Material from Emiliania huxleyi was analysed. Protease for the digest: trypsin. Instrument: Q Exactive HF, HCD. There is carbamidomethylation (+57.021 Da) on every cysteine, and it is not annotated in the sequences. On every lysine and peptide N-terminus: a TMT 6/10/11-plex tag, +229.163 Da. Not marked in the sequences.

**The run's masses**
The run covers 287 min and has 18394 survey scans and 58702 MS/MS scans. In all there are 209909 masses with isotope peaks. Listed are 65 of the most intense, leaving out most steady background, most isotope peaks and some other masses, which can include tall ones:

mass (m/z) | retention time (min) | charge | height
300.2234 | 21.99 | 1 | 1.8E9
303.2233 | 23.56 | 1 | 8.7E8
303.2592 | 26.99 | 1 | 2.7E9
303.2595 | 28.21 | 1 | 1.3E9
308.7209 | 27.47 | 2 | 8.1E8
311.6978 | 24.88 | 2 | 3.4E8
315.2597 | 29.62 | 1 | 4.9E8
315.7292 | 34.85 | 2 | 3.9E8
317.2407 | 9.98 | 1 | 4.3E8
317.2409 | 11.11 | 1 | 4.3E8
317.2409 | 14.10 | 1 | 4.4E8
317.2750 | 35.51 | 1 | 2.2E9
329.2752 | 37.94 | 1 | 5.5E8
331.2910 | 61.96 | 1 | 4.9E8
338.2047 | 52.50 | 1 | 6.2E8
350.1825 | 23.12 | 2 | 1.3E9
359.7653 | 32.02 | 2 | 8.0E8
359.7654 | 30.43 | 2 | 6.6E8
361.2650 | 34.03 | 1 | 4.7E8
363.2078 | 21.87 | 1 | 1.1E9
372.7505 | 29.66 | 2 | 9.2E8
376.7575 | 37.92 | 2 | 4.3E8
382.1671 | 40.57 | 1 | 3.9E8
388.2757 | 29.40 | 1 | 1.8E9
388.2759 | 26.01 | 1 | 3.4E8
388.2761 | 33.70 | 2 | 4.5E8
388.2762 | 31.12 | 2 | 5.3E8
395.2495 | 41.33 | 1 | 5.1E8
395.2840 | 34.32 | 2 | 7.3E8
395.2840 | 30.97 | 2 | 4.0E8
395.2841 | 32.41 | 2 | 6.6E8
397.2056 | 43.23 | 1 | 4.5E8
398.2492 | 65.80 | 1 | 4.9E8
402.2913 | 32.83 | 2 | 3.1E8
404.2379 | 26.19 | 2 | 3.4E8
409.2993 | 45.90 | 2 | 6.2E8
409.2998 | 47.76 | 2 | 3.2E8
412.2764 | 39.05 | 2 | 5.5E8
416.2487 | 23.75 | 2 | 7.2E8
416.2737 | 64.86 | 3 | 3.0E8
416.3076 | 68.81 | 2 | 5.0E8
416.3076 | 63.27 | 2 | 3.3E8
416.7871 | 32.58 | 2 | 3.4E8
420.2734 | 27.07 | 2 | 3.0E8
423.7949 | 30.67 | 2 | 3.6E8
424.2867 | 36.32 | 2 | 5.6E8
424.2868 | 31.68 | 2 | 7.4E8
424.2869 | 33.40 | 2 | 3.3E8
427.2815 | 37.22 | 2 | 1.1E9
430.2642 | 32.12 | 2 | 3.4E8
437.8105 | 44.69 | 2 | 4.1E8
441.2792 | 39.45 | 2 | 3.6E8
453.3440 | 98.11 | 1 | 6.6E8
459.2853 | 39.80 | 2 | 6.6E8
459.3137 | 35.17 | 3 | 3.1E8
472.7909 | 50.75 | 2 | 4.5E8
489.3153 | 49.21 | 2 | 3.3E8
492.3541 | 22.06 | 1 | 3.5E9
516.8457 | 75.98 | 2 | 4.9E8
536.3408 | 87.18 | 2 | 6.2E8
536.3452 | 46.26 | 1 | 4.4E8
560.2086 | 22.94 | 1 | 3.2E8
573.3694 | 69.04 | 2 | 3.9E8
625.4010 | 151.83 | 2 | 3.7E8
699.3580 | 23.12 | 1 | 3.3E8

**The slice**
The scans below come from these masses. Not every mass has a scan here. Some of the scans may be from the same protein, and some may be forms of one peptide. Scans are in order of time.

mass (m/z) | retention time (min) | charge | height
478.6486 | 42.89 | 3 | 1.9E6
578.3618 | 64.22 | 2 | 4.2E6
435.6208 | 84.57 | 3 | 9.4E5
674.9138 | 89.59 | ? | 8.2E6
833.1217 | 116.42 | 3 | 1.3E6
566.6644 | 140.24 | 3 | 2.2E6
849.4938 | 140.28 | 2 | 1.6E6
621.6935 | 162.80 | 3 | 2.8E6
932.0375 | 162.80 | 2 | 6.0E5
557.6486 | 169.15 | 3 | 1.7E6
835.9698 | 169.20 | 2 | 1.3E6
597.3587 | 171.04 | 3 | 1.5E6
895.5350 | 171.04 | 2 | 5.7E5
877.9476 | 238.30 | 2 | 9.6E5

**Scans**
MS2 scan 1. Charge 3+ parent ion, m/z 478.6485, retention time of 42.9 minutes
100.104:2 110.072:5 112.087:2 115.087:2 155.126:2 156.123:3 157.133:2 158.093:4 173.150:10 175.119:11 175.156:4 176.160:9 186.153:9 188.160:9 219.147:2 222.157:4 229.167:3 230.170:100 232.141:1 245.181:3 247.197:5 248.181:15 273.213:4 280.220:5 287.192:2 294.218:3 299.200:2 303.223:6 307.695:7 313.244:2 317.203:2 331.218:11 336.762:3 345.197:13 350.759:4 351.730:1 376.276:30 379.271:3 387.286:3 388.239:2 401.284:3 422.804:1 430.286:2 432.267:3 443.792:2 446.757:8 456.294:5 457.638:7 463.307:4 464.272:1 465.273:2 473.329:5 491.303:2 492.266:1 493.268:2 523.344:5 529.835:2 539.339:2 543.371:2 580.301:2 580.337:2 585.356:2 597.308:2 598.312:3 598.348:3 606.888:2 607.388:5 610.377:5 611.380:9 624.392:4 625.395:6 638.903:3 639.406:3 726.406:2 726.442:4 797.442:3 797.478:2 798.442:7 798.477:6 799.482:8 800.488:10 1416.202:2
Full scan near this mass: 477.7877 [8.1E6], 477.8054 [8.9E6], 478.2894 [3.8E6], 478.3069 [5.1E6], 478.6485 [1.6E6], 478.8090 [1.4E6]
Likeliest peptide: KLTAADK - 90%
Source protein: DUF1279 domain-containing protein (EMIHUDRAFT_461524, R1BXT4)
Fragment annotation: 376.28 (y1), 491.30 (y2), 294.22 (b1++), 350.76 (b2++), 401.28 (b3++), 529.84 (b6++), 230.17 (whole tag)

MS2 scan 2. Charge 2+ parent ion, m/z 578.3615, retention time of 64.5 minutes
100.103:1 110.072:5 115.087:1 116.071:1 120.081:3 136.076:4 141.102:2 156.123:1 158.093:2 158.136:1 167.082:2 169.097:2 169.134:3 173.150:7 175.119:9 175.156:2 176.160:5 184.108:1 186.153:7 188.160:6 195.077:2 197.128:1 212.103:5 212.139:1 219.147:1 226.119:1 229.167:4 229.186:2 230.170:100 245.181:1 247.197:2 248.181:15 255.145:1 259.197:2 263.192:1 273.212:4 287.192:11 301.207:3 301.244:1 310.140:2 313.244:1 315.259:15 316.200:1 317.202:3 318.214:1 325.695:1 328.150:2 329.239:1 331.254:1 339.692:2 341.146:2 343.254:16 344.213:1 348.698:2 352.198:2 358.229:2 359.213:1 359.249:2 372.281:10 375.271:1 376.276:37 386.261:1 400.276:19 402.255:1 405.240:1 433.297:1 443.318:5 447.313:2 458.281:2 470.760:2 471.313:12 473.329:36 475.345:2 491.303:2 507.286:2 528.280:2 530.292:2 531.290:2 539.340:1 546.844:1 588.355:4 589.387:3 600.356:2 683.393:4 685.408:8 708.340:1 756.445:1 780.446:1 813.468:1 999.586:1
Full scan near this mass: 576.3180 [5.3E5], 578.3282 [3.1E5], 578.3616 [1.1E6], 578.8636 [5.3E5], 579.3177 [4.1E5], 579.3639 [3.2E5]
Likeliest peptide: GLAPPDK - 85%; or another sequence or form - 15%
Source protein: RmlD-like substrate binding domain-containing protein (EHUX00137_LOCUS17255, A0A7S3SB67)
Fragment annotation: 376.28 (y1), 491.30 (y2), 588.36 (y3), 685.41 (y4), 756.45 (y5), 287.19 (b1), 400.28 (b2), 471.31 (b3), 780.45 (b6), 359.25 (y1-NH3), 259.20 (a1), 372.28 (a2), 443.32 (a3), 310.14 (internal-PPD), 230.17 (whole tag)

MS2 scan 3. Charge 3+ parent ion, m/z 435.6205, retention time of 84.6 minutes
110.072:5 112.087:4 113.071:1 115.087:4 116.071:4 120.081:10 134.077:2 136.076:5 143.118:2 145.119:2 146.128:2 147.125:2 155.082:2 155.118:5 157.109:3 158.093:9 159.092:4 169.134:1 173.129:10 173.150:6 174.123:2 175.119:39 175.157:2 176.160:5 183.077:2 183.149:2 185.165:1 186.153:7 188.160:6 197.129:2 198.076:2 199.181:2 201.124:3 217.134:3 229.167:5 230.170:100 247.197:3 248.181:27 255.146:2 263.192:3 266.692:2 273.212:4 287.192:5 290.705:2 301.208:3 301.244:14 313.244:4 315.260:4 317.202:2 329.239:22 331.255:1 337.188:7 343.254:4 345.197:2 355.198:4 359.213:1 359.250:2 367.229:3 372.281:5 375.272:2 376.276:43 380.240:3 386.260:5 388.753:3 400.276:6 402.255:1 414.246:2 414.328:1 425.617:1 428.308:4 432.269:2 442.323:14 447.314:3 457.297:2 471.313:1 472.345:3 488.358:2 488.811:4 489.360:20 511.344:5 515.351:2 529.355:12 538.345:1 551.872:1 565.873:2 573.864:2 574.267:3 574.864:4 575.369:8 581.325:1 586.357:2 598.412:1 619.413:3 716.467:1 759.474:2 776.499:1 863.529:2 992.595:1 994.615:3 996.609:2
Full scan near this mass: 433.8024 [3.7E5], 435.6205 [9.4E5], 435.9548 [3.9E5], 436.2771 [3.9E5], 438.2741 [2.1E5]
Likeliest peptide: VISPFKR - 95%
Source protein: DUF1279 domain-containing protein (EMIHUDRAFT_461524, R1BXT4)
Fragment annotation: 175.12 (y1), 266.69 (y2++), 776.50 (y4), 388.75 (y4++), 863.53 (y5), 432.27 (y5++), 488.81 (y6++), 329.24 (b1), 442.32 (b2), 529.36 (b3), 565.87 (b6++), 157.11 (y1-H2O), 158.09 (y1-NH3), 515.35 (y2-NH3), 759.47 (y4-NH3), 380.24 (y4-NH3++), 511.34 (b3-H2O), 301.24 (a1), 414.33 (a2), 112.09 (immonium R-NH3), 120.08 (immonium F), 230.17 (whole tag)

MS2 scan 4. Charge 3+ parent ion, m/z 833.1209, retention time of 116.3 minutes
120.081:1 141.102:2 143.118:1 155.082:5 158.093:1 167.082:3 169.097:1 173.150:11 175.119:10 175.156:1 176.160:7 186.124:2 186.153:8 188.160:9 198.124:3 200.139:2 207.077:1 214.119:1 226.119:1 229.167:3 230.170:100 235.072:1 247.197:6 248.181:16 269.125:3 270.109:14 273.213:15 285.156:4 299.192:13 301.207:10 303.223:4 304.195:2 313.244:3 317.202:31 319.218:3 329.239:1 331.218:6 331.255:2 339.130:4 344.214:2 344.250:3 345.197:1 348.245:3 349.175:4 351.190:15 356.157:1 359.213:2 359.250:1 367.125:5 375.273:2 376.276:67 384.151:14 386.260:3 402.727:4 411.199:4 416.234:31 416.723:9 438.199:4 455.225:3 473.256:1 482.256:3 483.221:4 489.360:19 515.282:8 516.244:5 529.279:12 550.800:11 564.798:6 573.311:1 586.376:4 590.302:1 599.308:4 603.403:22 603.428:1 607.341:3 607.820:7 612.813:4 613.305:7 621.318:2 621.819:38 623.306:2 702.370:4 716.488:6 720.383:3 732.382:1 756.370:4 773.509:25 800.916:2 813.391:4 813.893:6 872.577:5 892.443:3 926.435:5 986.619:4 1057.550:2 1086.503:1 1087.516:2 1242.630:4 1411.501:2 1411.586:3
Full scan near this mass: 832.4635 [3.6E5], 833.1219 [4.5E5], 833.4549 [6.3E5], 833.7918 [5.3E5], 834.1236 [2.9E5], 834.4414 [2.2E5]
Likeliest peptide: no confident match

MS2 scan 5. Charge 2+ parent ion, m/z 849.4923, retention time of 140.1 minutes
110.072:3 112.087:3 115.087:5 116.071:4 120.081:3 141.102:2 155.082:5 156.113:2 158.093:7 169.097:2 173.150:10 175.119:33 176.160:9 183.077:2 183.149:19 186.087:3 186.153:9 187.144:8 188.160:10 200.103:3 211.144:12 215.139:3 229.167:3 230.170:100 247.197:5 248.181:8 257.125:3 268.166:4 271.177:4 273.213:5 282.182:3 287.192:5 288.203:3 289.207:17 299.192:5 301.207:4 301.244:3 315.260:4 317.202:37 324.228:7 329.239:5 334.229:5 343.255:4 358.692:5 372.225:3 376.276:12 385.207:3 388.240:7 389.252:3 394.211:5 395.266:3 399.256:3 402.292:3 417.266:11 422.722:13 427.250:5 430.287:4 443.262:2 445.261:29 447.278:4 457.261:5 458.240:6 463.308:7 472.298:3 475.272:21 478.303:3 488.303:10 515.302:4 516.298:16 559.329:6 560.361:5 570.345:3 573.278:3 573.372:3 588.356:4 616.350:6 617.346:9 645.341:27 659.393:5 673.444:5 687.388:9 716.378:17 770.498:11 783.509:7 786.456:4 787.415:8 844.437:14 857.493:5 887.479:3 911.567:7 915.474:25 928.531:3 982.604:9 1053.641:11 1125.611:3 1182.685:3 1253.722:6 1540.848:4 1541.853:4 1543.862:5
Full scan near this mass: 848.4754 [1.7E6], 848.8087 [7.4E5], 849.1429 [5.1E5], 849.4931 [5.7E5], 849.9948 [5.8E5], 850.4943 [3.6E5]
Likeliest peptide: SQAEAAGAPILATIR - 99%
Source protein: acetyl-CoA C-acetyltransferase (EHUX00137_LOCUS40055, A0A7S3TKF8)
Fragment annotation: 175.12 (y1), 288.20 (y2), 389.25 (y3), 573.37 (y5), 783.51 (y7), 911.57 (y9), 982.60 (y10), 1053.64 (y11), 1182.69 (y12), 1253.72 (y13), 317.20 (b1), 445.26 (b2), 516.30 (b3), 645.34 (b4), 716.38 (b5), 787.42 (b6), 844.44 (b7), 915.47 (b8), 1125.61 (b10), 158.09 (y1-NH3), 271.18 (y2-NH3), 372.23 (y3-NH3), 443.26 (y4-NH3), 447.28 (y9-H2O++), 427.25 (b2-H2O), 289.21 (a1), 417.27 (a2), 488.30 (a3), 617.35 (a4), 887.48 (a8), 141.10 (internal-AP-CO), 169.10 (internal-AP), 183.15 (internal-PI-CO), 187.14 (internal-TI-CO), 200.10 (internal-QA), 211.14 (internal-PI), 215.14 (internal-TI), 282.18 (internal-API), 324.23 (internal-PIL), 395.27 (internal-APIL), 112.09 (immonium R-NH3), 230.17 (whole tag)

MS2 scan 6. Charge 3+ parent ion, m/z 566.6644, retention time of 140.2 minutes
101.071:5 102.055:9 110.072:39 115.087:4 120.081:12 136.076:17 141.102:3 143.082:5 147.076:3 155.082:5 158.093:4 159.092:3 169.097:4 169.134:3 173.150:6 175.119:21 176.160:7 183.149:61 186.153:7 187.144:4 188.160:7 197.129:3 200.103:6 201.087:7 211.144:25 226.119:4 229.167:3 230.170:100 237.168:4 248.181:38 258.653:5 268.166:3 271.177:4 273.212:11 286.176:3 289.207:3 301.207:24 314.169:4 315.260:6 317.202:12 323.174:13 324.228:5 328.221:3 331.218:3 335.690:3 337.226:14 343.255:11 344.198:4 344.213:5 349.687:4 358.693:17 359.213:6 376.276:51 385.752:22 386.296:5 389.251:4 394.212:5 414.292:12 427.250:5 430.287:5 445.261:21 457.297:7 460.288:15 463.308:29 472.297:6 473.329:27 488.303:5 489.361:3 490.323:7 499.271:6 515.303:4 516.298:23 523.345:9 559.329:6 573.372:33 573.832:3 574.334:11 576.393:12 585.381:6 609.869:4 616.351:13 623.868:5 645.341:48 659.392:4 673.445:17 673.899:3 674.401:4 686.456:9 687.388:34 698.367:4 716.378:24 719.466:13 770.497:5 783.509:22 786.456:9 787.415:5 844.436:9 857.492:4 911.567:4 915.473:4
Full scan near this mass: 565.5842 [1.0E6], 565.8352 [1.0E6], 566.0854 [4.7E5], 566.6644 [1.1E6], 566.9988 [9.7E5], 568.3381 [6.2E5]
Same neutral mass as scan 5, in a different charge state and at about the same time. The peaks in common include that scan's b6, b7, b8, y1, y3, y5, y7 and y9.
Likeliest peptide: SQAEAAGAPILATIR - 99%
Source protein: acetyl-CoA C-acetyltransferase (EHUX00137_LOCUS40055, A0A7S3TKF8)
Fragment annotation: 175.12 (y1), 389.25 (y3), 460.29 (y4), 573.37 (y5), 686.46 (y6), 783.51 (y7), 911.57 (y9), 317.20 (b1), 445.26 (b2), 516.30 (b3), 645.34 (b4), 716.38 (b5), 787.42 (b6), 844.44 (b7), 915.47 (b8), 158.09 (y1-NH3), 271.18 (y2-NH3), 427.25 (b2-H2O), 499.27 (b3-NH3), 698.37 (b5-H2O), 289.21 (a1), 488.30 (a3), 200.10 (internal-AAG), 226.12 (internal-GAP), 268.17 (internal-LAT-H2O), 286.18 (internal-LAT), 324.23 (internal-PIL), 101.07 (immonium Q), 102.06 (immonium E), 230.17 (whole tag)

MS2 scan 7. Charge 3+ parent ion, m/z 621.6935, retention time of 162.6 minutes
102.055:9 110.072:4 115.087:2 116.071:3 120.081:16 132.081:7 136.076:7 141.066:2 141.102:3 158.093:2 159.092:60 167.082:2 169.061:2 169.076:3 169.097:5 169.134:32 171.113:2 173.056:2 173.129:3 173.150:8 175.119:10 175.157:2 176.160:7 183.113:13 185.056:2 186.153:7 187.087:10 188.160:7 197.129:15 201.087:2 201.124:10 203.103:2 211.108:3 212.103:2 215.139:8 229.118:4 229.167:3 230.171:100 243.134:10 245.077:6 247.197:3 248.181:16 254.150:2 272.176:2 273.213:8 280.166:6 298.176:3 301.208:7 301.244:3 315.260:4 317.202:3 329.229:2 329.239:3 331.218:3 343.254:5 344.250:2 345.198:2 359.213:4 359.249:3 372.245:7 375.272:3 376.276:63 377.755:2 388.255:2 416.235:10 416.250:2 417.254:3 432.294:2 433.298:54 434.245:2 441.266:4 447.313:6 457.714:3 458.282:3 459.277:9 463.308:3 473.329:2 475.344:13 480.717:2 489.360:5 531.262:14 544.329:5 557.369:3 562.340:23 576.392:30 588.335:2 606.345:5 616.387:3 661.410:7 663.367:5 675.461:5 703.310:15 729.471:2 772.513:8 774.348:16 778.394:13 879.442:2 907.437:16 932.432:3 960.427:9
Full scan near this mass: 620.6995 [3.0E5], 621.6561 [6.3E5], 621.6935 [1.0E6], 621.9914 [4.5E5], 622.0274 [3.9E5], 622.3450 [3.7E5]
Likeliest peptide: AASFGDEIAPVTVK - 99%
Source protein: acetyl-CoA C-acetyltransferase (EHUX00137_LOCUS40055, A0A7S3TKF8)
Fragment annotation: 376.28 (y1), 475.34 (y2), 576.39 (y3), 675.46 (y4), 772.51 (y5), 301.21 (b1), 372.25 (b2), 459.28 (b3), 606.35 (b4), 663.37 (b5), 778.39 (b6), 907.44 (b7), 359.25 (y1-NH3), 329.23 (y4-H2O++), 377.76 (y5-H2O++), 441.27 (b3-H2O), 588.34 (b4-H2O), 273.21 (a1), 344.25 (a2), 879.44 (a7), 280.17 (internal-PVT-H2O), 298.18 (internal-PVT), 102.06 (immonium E), 120.08 (immonium F), 230.17 (whole tag)

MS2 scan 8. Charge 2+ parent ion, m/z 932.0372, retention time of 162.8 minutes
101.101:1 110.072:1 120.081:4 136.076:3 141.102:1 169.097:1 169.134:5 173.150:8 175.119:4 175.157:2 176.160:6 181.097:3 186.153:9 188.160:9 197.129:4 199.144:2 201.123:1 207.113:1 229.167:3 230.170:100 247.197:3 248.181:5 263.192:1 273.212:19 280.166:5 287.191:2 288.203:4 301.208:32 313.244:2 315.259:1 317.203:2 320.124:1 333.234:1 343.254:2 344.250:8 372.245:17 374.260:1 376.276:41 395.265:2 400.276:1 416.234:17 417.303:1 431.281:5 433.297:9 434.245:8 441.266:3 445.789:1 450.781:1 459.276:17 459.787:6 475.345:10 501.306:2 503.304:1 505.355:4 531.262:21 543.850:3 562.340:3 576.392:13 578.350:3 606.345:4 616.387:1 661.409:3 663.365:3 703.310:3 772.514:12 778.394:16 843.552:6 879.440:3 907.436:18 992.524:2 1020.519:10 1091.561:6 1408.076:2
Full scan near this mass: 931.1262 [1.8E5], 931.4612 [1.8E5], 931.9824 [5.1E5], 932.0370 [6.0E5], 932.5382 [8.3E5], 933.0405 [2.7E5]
Same neutral mass as scan 7, in a different charge state and at about the same time. Shared peaks include scan 7's b4, b5, b6, b7, y1, y2, y3 and y5.
Likeliest peptide: AASFGDEIAPVTVK - 99%
Source protein: acetyl-CoA C-acetyltransferase (EHUX00137_LOCUS40055, A0A7S3TKF8)
Fragment annotation: 376.28 (y1), 475.35 (y2), 576.39 (y3), 772.51 (y5), 843.55 (y6), 301.21 (b1), 372.25 (b2), 459.28 (b3), 606.35 (b4), 663.37 (b5), 778.39 (b6), 907.44 (b7), 1020.52 (b8), 1091.56 (b9), 441.27 (b3-H2O), 273.21 (a1), 344.25 (a2), 431.28 (a3), 578.35 (a4), 879.44 (a7), 992.52 (a8), 141.10 (internal-AP-CO), 169.10 (internal-AP), 169.13 (internal-PV-CO), 197.13 (internal-PV), 201.12 (internal-VT), 320.12 (internal-FGD), 120.08 (immonium F), 230.17 (whole tag)

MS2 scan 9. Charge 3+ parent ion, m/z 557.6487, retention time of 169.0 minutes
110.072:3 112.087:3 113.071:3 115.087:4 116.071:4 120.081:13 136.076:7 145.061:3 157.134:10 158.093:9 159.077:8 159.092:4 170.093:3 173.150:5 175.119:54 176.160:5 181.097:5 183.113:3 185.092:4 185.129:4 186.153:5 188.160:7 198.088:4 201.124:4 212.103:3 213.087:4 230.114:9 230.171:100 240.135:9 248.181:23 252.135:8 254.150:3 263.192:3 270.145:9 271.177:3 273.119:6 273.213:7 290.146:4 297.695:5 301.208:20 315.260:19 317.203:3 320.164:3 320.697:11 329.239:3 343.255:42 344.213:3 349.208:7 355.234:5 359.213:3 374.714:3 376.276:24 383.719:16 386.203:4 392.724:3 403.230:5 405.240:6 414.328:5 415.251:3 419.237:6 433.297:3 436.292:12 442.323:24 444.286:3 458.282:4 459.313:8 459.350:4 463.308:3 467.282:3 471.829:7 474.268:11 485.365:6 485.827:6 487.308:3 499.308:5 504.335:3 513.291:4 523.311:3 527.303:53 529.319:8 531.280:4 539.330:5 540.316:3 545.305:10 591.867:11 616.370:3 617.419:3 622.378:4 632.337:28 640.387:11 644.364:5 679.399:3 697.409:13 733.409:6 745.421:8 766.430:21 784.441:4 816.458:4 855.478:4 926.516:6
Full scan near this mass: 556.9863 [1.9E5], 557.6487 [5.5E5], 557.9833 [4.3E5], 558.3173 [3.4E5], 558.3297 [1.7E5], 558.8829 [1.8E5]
Likeliest peptide: APELGSAAISAALDR - 99%
Source protein: acetyl-CoA C-acetyltransferase (EHUX00137_LOCUS40055, A0A7S3TKF8)
Fragment annotation: 175.12 (y1), 290.15 (y2), 403.23 (y3), 474.27 (y4), 545.31 (y5), 632.34 (y6), 745.42 (y7), 816.46 (y8), 301.21 (b1), 527.30 (b3), 640.39 (b4), 697.41 (b5), 784.44 (b6), 855.48 (b7), 926.52 (b8), 158.09 (y1-NH3), 273.12 (y2-NH3), 386.20 (y3-NH3), 622.38 (b4-H2O), 679.40 (b5-H2O), 766.43 (b6-H2O), 273.21 (a1), 499.31 (a3), 212.10 (internal-SAA-H2O), 230.11 (internal-SAA), 112.09 (immonium R-NH3), 230.17 (whole tag)

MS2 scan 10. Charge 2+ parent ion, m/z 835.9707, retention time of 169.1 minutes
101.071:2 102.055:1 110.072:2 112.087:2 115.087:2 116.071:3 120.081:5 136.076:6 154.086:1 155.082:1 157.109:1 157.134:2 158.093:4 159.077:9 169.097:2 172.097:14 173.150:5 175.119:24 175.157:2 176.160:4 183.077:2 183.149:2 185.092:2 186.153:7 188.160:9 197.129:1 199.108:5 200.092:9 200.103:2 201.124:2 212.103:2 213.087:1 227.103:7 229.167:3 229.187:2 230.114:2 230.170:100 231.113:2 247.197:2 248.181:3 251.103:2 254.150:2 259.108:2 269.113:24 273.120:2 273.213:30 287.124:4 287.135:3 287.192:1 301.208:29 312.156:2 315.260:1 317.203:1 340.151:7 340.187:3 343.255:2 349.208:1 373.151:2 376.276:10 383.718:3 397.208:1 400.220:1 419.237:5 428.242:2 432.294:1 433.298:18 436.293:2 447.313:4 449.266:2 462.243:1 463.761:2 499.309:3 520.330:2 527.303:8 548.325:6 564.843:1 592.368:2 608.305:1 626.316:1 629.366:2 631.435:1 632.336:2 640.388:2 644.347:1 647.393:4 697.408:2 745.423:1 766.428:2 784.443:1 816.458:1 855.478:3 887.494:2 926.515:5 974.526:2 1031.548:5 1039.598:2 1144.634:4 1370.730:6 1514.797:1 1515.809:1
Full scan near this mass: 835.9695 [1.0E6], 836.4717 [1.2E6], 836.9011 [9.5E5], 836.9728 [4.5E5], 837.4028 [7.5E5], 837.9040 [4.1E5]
The same neutral mass as scan 9, at another charge and at about the same time. Recurring here: that scan's b5, b6, b7, b8, y1, y6, y7 and y8.
Likeliest peptide: APELGSAAISAALDR - 99%
Source protein: acetyl-CoA C-acetyltransferase (EHUX00137_LOCUS40055, A0A7S3TKF8)
Fragment annotation: 175.12 (y1), 632.34 (y6), 745.42 (y7), 816.46 (y8), 887.49 (y9), 974.53 (y10), 1031.55 (y11), 1144.63 (y12), 1370.73 (y14), 301.21 (b1), 527.30 (b3), 640.39 (b4), 697.41 (b5), 784.44 (b6), 855.48 (b7), 926.52 (b8), 1039.60 (b9), 157.11 (y1-H2O), 158.09 (y1-NH3), 273.12 (y2-NH3), 400.22 (y8-NH3++), 766.43 (b6-H2O), 273.21 (a1), 499.31 (a3), 212.10 (internal-SAA-H2O), 230.11 (internal-SAA), 287.14 (internal-GSAA), 340.19 (internal-PEL), 397.21 (internal-PELG), 102.06 (immonium E), 112.09 (immonium R-NH3), 230.17 (whole tag)

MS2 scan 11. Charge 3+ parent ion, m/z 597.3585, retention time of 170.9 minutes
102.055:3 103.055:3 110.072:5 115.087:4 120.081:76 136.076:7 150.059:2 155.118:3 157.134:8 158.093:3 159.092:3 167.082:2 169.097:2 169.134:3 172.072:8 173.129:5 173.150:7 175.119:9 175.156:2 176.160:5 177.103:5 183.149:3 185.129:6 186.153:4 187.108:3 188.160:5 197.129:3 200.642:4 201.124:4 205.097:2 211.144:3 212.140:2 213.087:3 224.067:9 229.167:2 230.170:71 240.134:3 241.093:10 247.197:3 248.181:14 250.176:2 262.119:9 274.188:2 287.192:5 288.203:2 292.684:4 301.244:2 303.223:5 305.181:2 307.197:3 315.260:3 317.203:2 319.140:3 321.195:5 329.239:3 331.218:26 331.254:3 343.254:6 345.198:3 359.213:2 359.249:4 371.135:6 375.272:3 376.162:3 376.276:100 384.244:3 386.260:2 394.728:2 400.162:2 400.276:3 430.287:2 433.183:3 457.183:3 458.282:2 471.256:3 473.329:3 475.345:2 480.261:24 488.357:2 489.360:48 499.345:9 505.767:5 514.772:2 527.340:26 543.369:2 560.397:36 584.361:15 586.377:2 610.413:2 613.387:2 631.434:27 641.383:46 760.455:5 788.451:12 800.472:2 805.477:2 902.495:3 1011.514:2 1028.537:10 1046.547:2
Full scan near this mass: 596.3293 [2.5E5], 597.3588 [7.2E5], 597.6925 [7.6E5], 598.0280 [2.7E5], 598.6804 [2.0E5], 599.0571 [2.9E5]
Likeliest peptide: TPVGGFNGSLAALK - 99%
Source protein: acetyl-CoA C-acetyltransferase (EHUX00137_LOCUS40055, A0A7S3TKF8)
Fragment annotation: 376.28 (y1), 489.36 (y2), 560.40 (y3), 631.43 (y4), 331.22 (b1), 527.34 (b3), 584.36 (b4), 641.38 (b5), 788.45 (b6), 902.50 (b7), 1046.55 (b9), 359.25 (y1-NH3), 543.37 (y3-NH3), 1028.54 (b9-H2O), 303.22 (a1), 400.28 (a2), 499.35 (a3), 613.39 (a5), 760.46 (a6), 157.13 (internal-LA-CO), 169.13 (internal-PV-CO), 172.07 (internal-NG), 173.13 (internal-SL-CO), 177.10 (internal-GF-CO), 185.13 (internal-LA), 197.13 (internal-PV), 201.12 (internal-SL), 205.10 (internal-GF), 262.12 (internal-FN), 319.14 (internal-GFN), 376.16 (internal-GGFN), 120.08 (immonium F), 230.17 (whole tag)

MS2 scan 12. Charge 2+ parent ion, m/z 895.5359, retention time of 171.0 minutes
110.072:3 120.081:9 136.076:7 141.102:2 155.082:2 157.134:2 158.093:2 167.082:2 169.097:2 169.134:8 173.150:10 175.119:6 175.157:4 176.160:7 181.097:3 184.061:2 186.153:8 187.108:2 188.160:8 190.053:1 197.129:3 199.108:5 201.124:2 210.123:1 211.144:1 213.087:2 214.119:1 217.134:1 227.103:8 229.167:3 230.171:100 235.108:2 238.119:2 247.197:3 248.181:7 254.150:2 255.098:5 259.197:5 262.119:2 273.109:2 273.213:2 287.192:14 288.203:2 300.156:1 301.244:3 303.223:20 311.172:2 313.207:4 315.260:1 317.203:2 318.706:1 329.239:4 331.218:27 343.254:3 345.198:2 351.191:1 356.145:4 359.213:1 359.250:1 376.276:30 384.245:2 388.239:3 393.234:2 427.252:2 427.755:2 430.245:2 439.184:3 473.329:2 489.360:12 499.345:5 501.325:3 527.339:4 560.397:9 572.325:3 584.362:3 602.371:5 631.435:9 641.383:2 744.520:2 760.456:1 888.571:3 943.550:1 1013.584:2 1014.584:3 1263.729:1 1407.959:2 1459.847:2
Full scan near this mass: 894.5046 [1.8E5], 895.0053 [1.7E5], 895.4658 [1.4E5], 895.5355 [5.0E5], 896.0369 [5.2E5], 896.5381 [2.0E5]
Same neutral mass as scan 11, at another charge and at about the same time. Shared peaks include scan 11's b1, b3, b4, b5, y1, y2, y3 and y4.
Likeliest peptide: TPVGGFNGSLAALK - 99%
Source protein: acetyl-CoA C-acetyltransferase (EHUX00137_LOCUS40055, A0A7S3TKF8)
Fragment annotation: 376.28 (y1), 489.36 (y2), 560.40 (y3), 631.44 (y4), 744.52 (y5), 888.57 (y7), 1263.73 (y11), 1459.85 (y13), 331.22 (b1), 527.34 (b3), 584.36 (b4), 641.38 (b5), 359.25 (y1-NH3), 303.22 (a1), 499.35 (a3), 214.12 (internal-VGG), 254.15 (internal-PVG), 262.12 (internal-GGF), 311.17 (internal-PVGG), 120.08 (immonium F), 230.17 (whole tag)

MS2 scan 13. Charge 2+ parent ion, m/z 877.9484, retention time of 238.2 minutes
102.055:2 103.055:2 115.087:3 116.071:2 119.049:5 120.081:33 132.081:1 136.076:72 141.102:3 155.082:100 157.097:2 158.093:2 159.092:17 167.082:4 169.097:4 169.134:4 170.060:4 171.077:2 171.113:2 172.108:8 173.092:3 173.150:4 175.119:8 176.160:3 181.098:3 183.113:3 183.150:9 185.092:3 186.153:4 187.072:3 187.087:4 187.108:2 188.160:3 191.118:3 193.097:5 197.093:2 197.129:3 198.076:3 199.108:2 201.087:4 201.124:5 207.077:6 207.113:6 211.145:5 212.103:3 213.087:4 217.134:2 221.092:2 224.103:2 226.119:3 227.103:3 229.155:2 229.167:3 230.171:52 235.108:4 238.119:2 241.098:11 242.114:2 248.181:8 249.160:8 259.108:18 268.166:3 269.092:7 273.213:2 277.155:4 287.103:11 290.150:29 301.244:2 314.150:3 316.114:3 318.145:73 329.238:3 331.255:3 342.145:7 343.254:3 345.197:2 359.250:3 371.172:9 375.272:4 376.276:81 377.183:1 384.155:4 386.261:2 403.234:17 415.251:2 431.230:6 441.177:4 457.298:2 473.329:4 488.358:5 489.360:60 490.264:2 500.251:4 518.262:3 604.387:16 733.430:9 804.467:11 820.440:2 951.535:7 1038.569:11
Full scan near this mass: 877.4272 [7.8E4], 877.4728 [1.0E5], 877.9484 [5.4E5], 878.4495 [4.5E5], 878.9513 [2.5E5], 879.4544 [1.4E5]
Likeliest peptide: no peptide assigned

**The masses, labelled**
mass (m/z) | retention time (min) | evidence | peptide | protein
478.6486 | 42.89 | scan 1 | KLTAADK | DUF1279 domain-containing protein (R1BXT4)
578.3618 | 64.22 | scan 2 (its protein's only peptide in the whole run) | GLAPPDK | RmlD-like substrate binding domain-containing protein (A0A7S3SB67) (rests on one peptide)
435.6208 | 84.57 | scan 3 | VISPFKR | DUF1279 domain-containing protein (R1BXT4)
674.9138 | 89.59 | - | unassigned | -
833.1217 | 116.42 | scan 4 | unassigned | -
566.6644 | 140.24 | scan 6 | SQAEAAGAPILATIR | acetyl-CoA C-acetyltransferase (A0A7S3TKF8)
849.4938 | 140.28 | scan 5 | SQAEAAGAPILATIR | acetyl-CoA C-acetyltransferase (A0A7S3TKF8)
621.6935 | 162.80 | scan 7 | AASFGDEIAPVTVK | acetyl-CoA C-acetyltransferase (A0A7S3TKF8)
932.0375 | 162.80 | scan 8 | AASFGDEIAPVTVK | acetyl-CoA C-acetyltransferase (A0A7S3TKF8)
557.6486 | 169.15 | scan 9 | APELGSAAISAALDR | acetyl-CoA C-acetyltransferase (A0A7S3TKF8)
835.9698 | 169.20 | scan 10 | APELGSAAISAALDR | acetyl-CoA C-acetyltransferase (A0A7S3TKF8)
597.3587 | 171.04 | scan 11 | TPVGGFNGSLAALK | acetyl-CoA C-acetyltransferase (A0A7S3TKF8)
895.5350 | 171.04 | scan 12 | TPVGGFNGSLAALK | acetyl-CoA C-acetyltransferase (A0A7S3TKF8)
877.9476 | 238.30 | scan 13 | unassigned | -

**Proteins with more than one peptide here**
- Scans 1 and 3: 2 peptides of DUF1279 domain-containing protein (EMIHUDRAFT_461524, R1BXT4). These scans cover residues 59-65 and 95-101 of its 238 residues.
- Scans 5, 6, 7, 8, 9, 10, 11 and 12: 4 peptides of acetyl-CoA C-acetyltransferase (EHUX00137_LOCUS40055, A0A7S3TKF8). These scans cover residues 44-72, 220-233 and 289-303 of its 419 residues.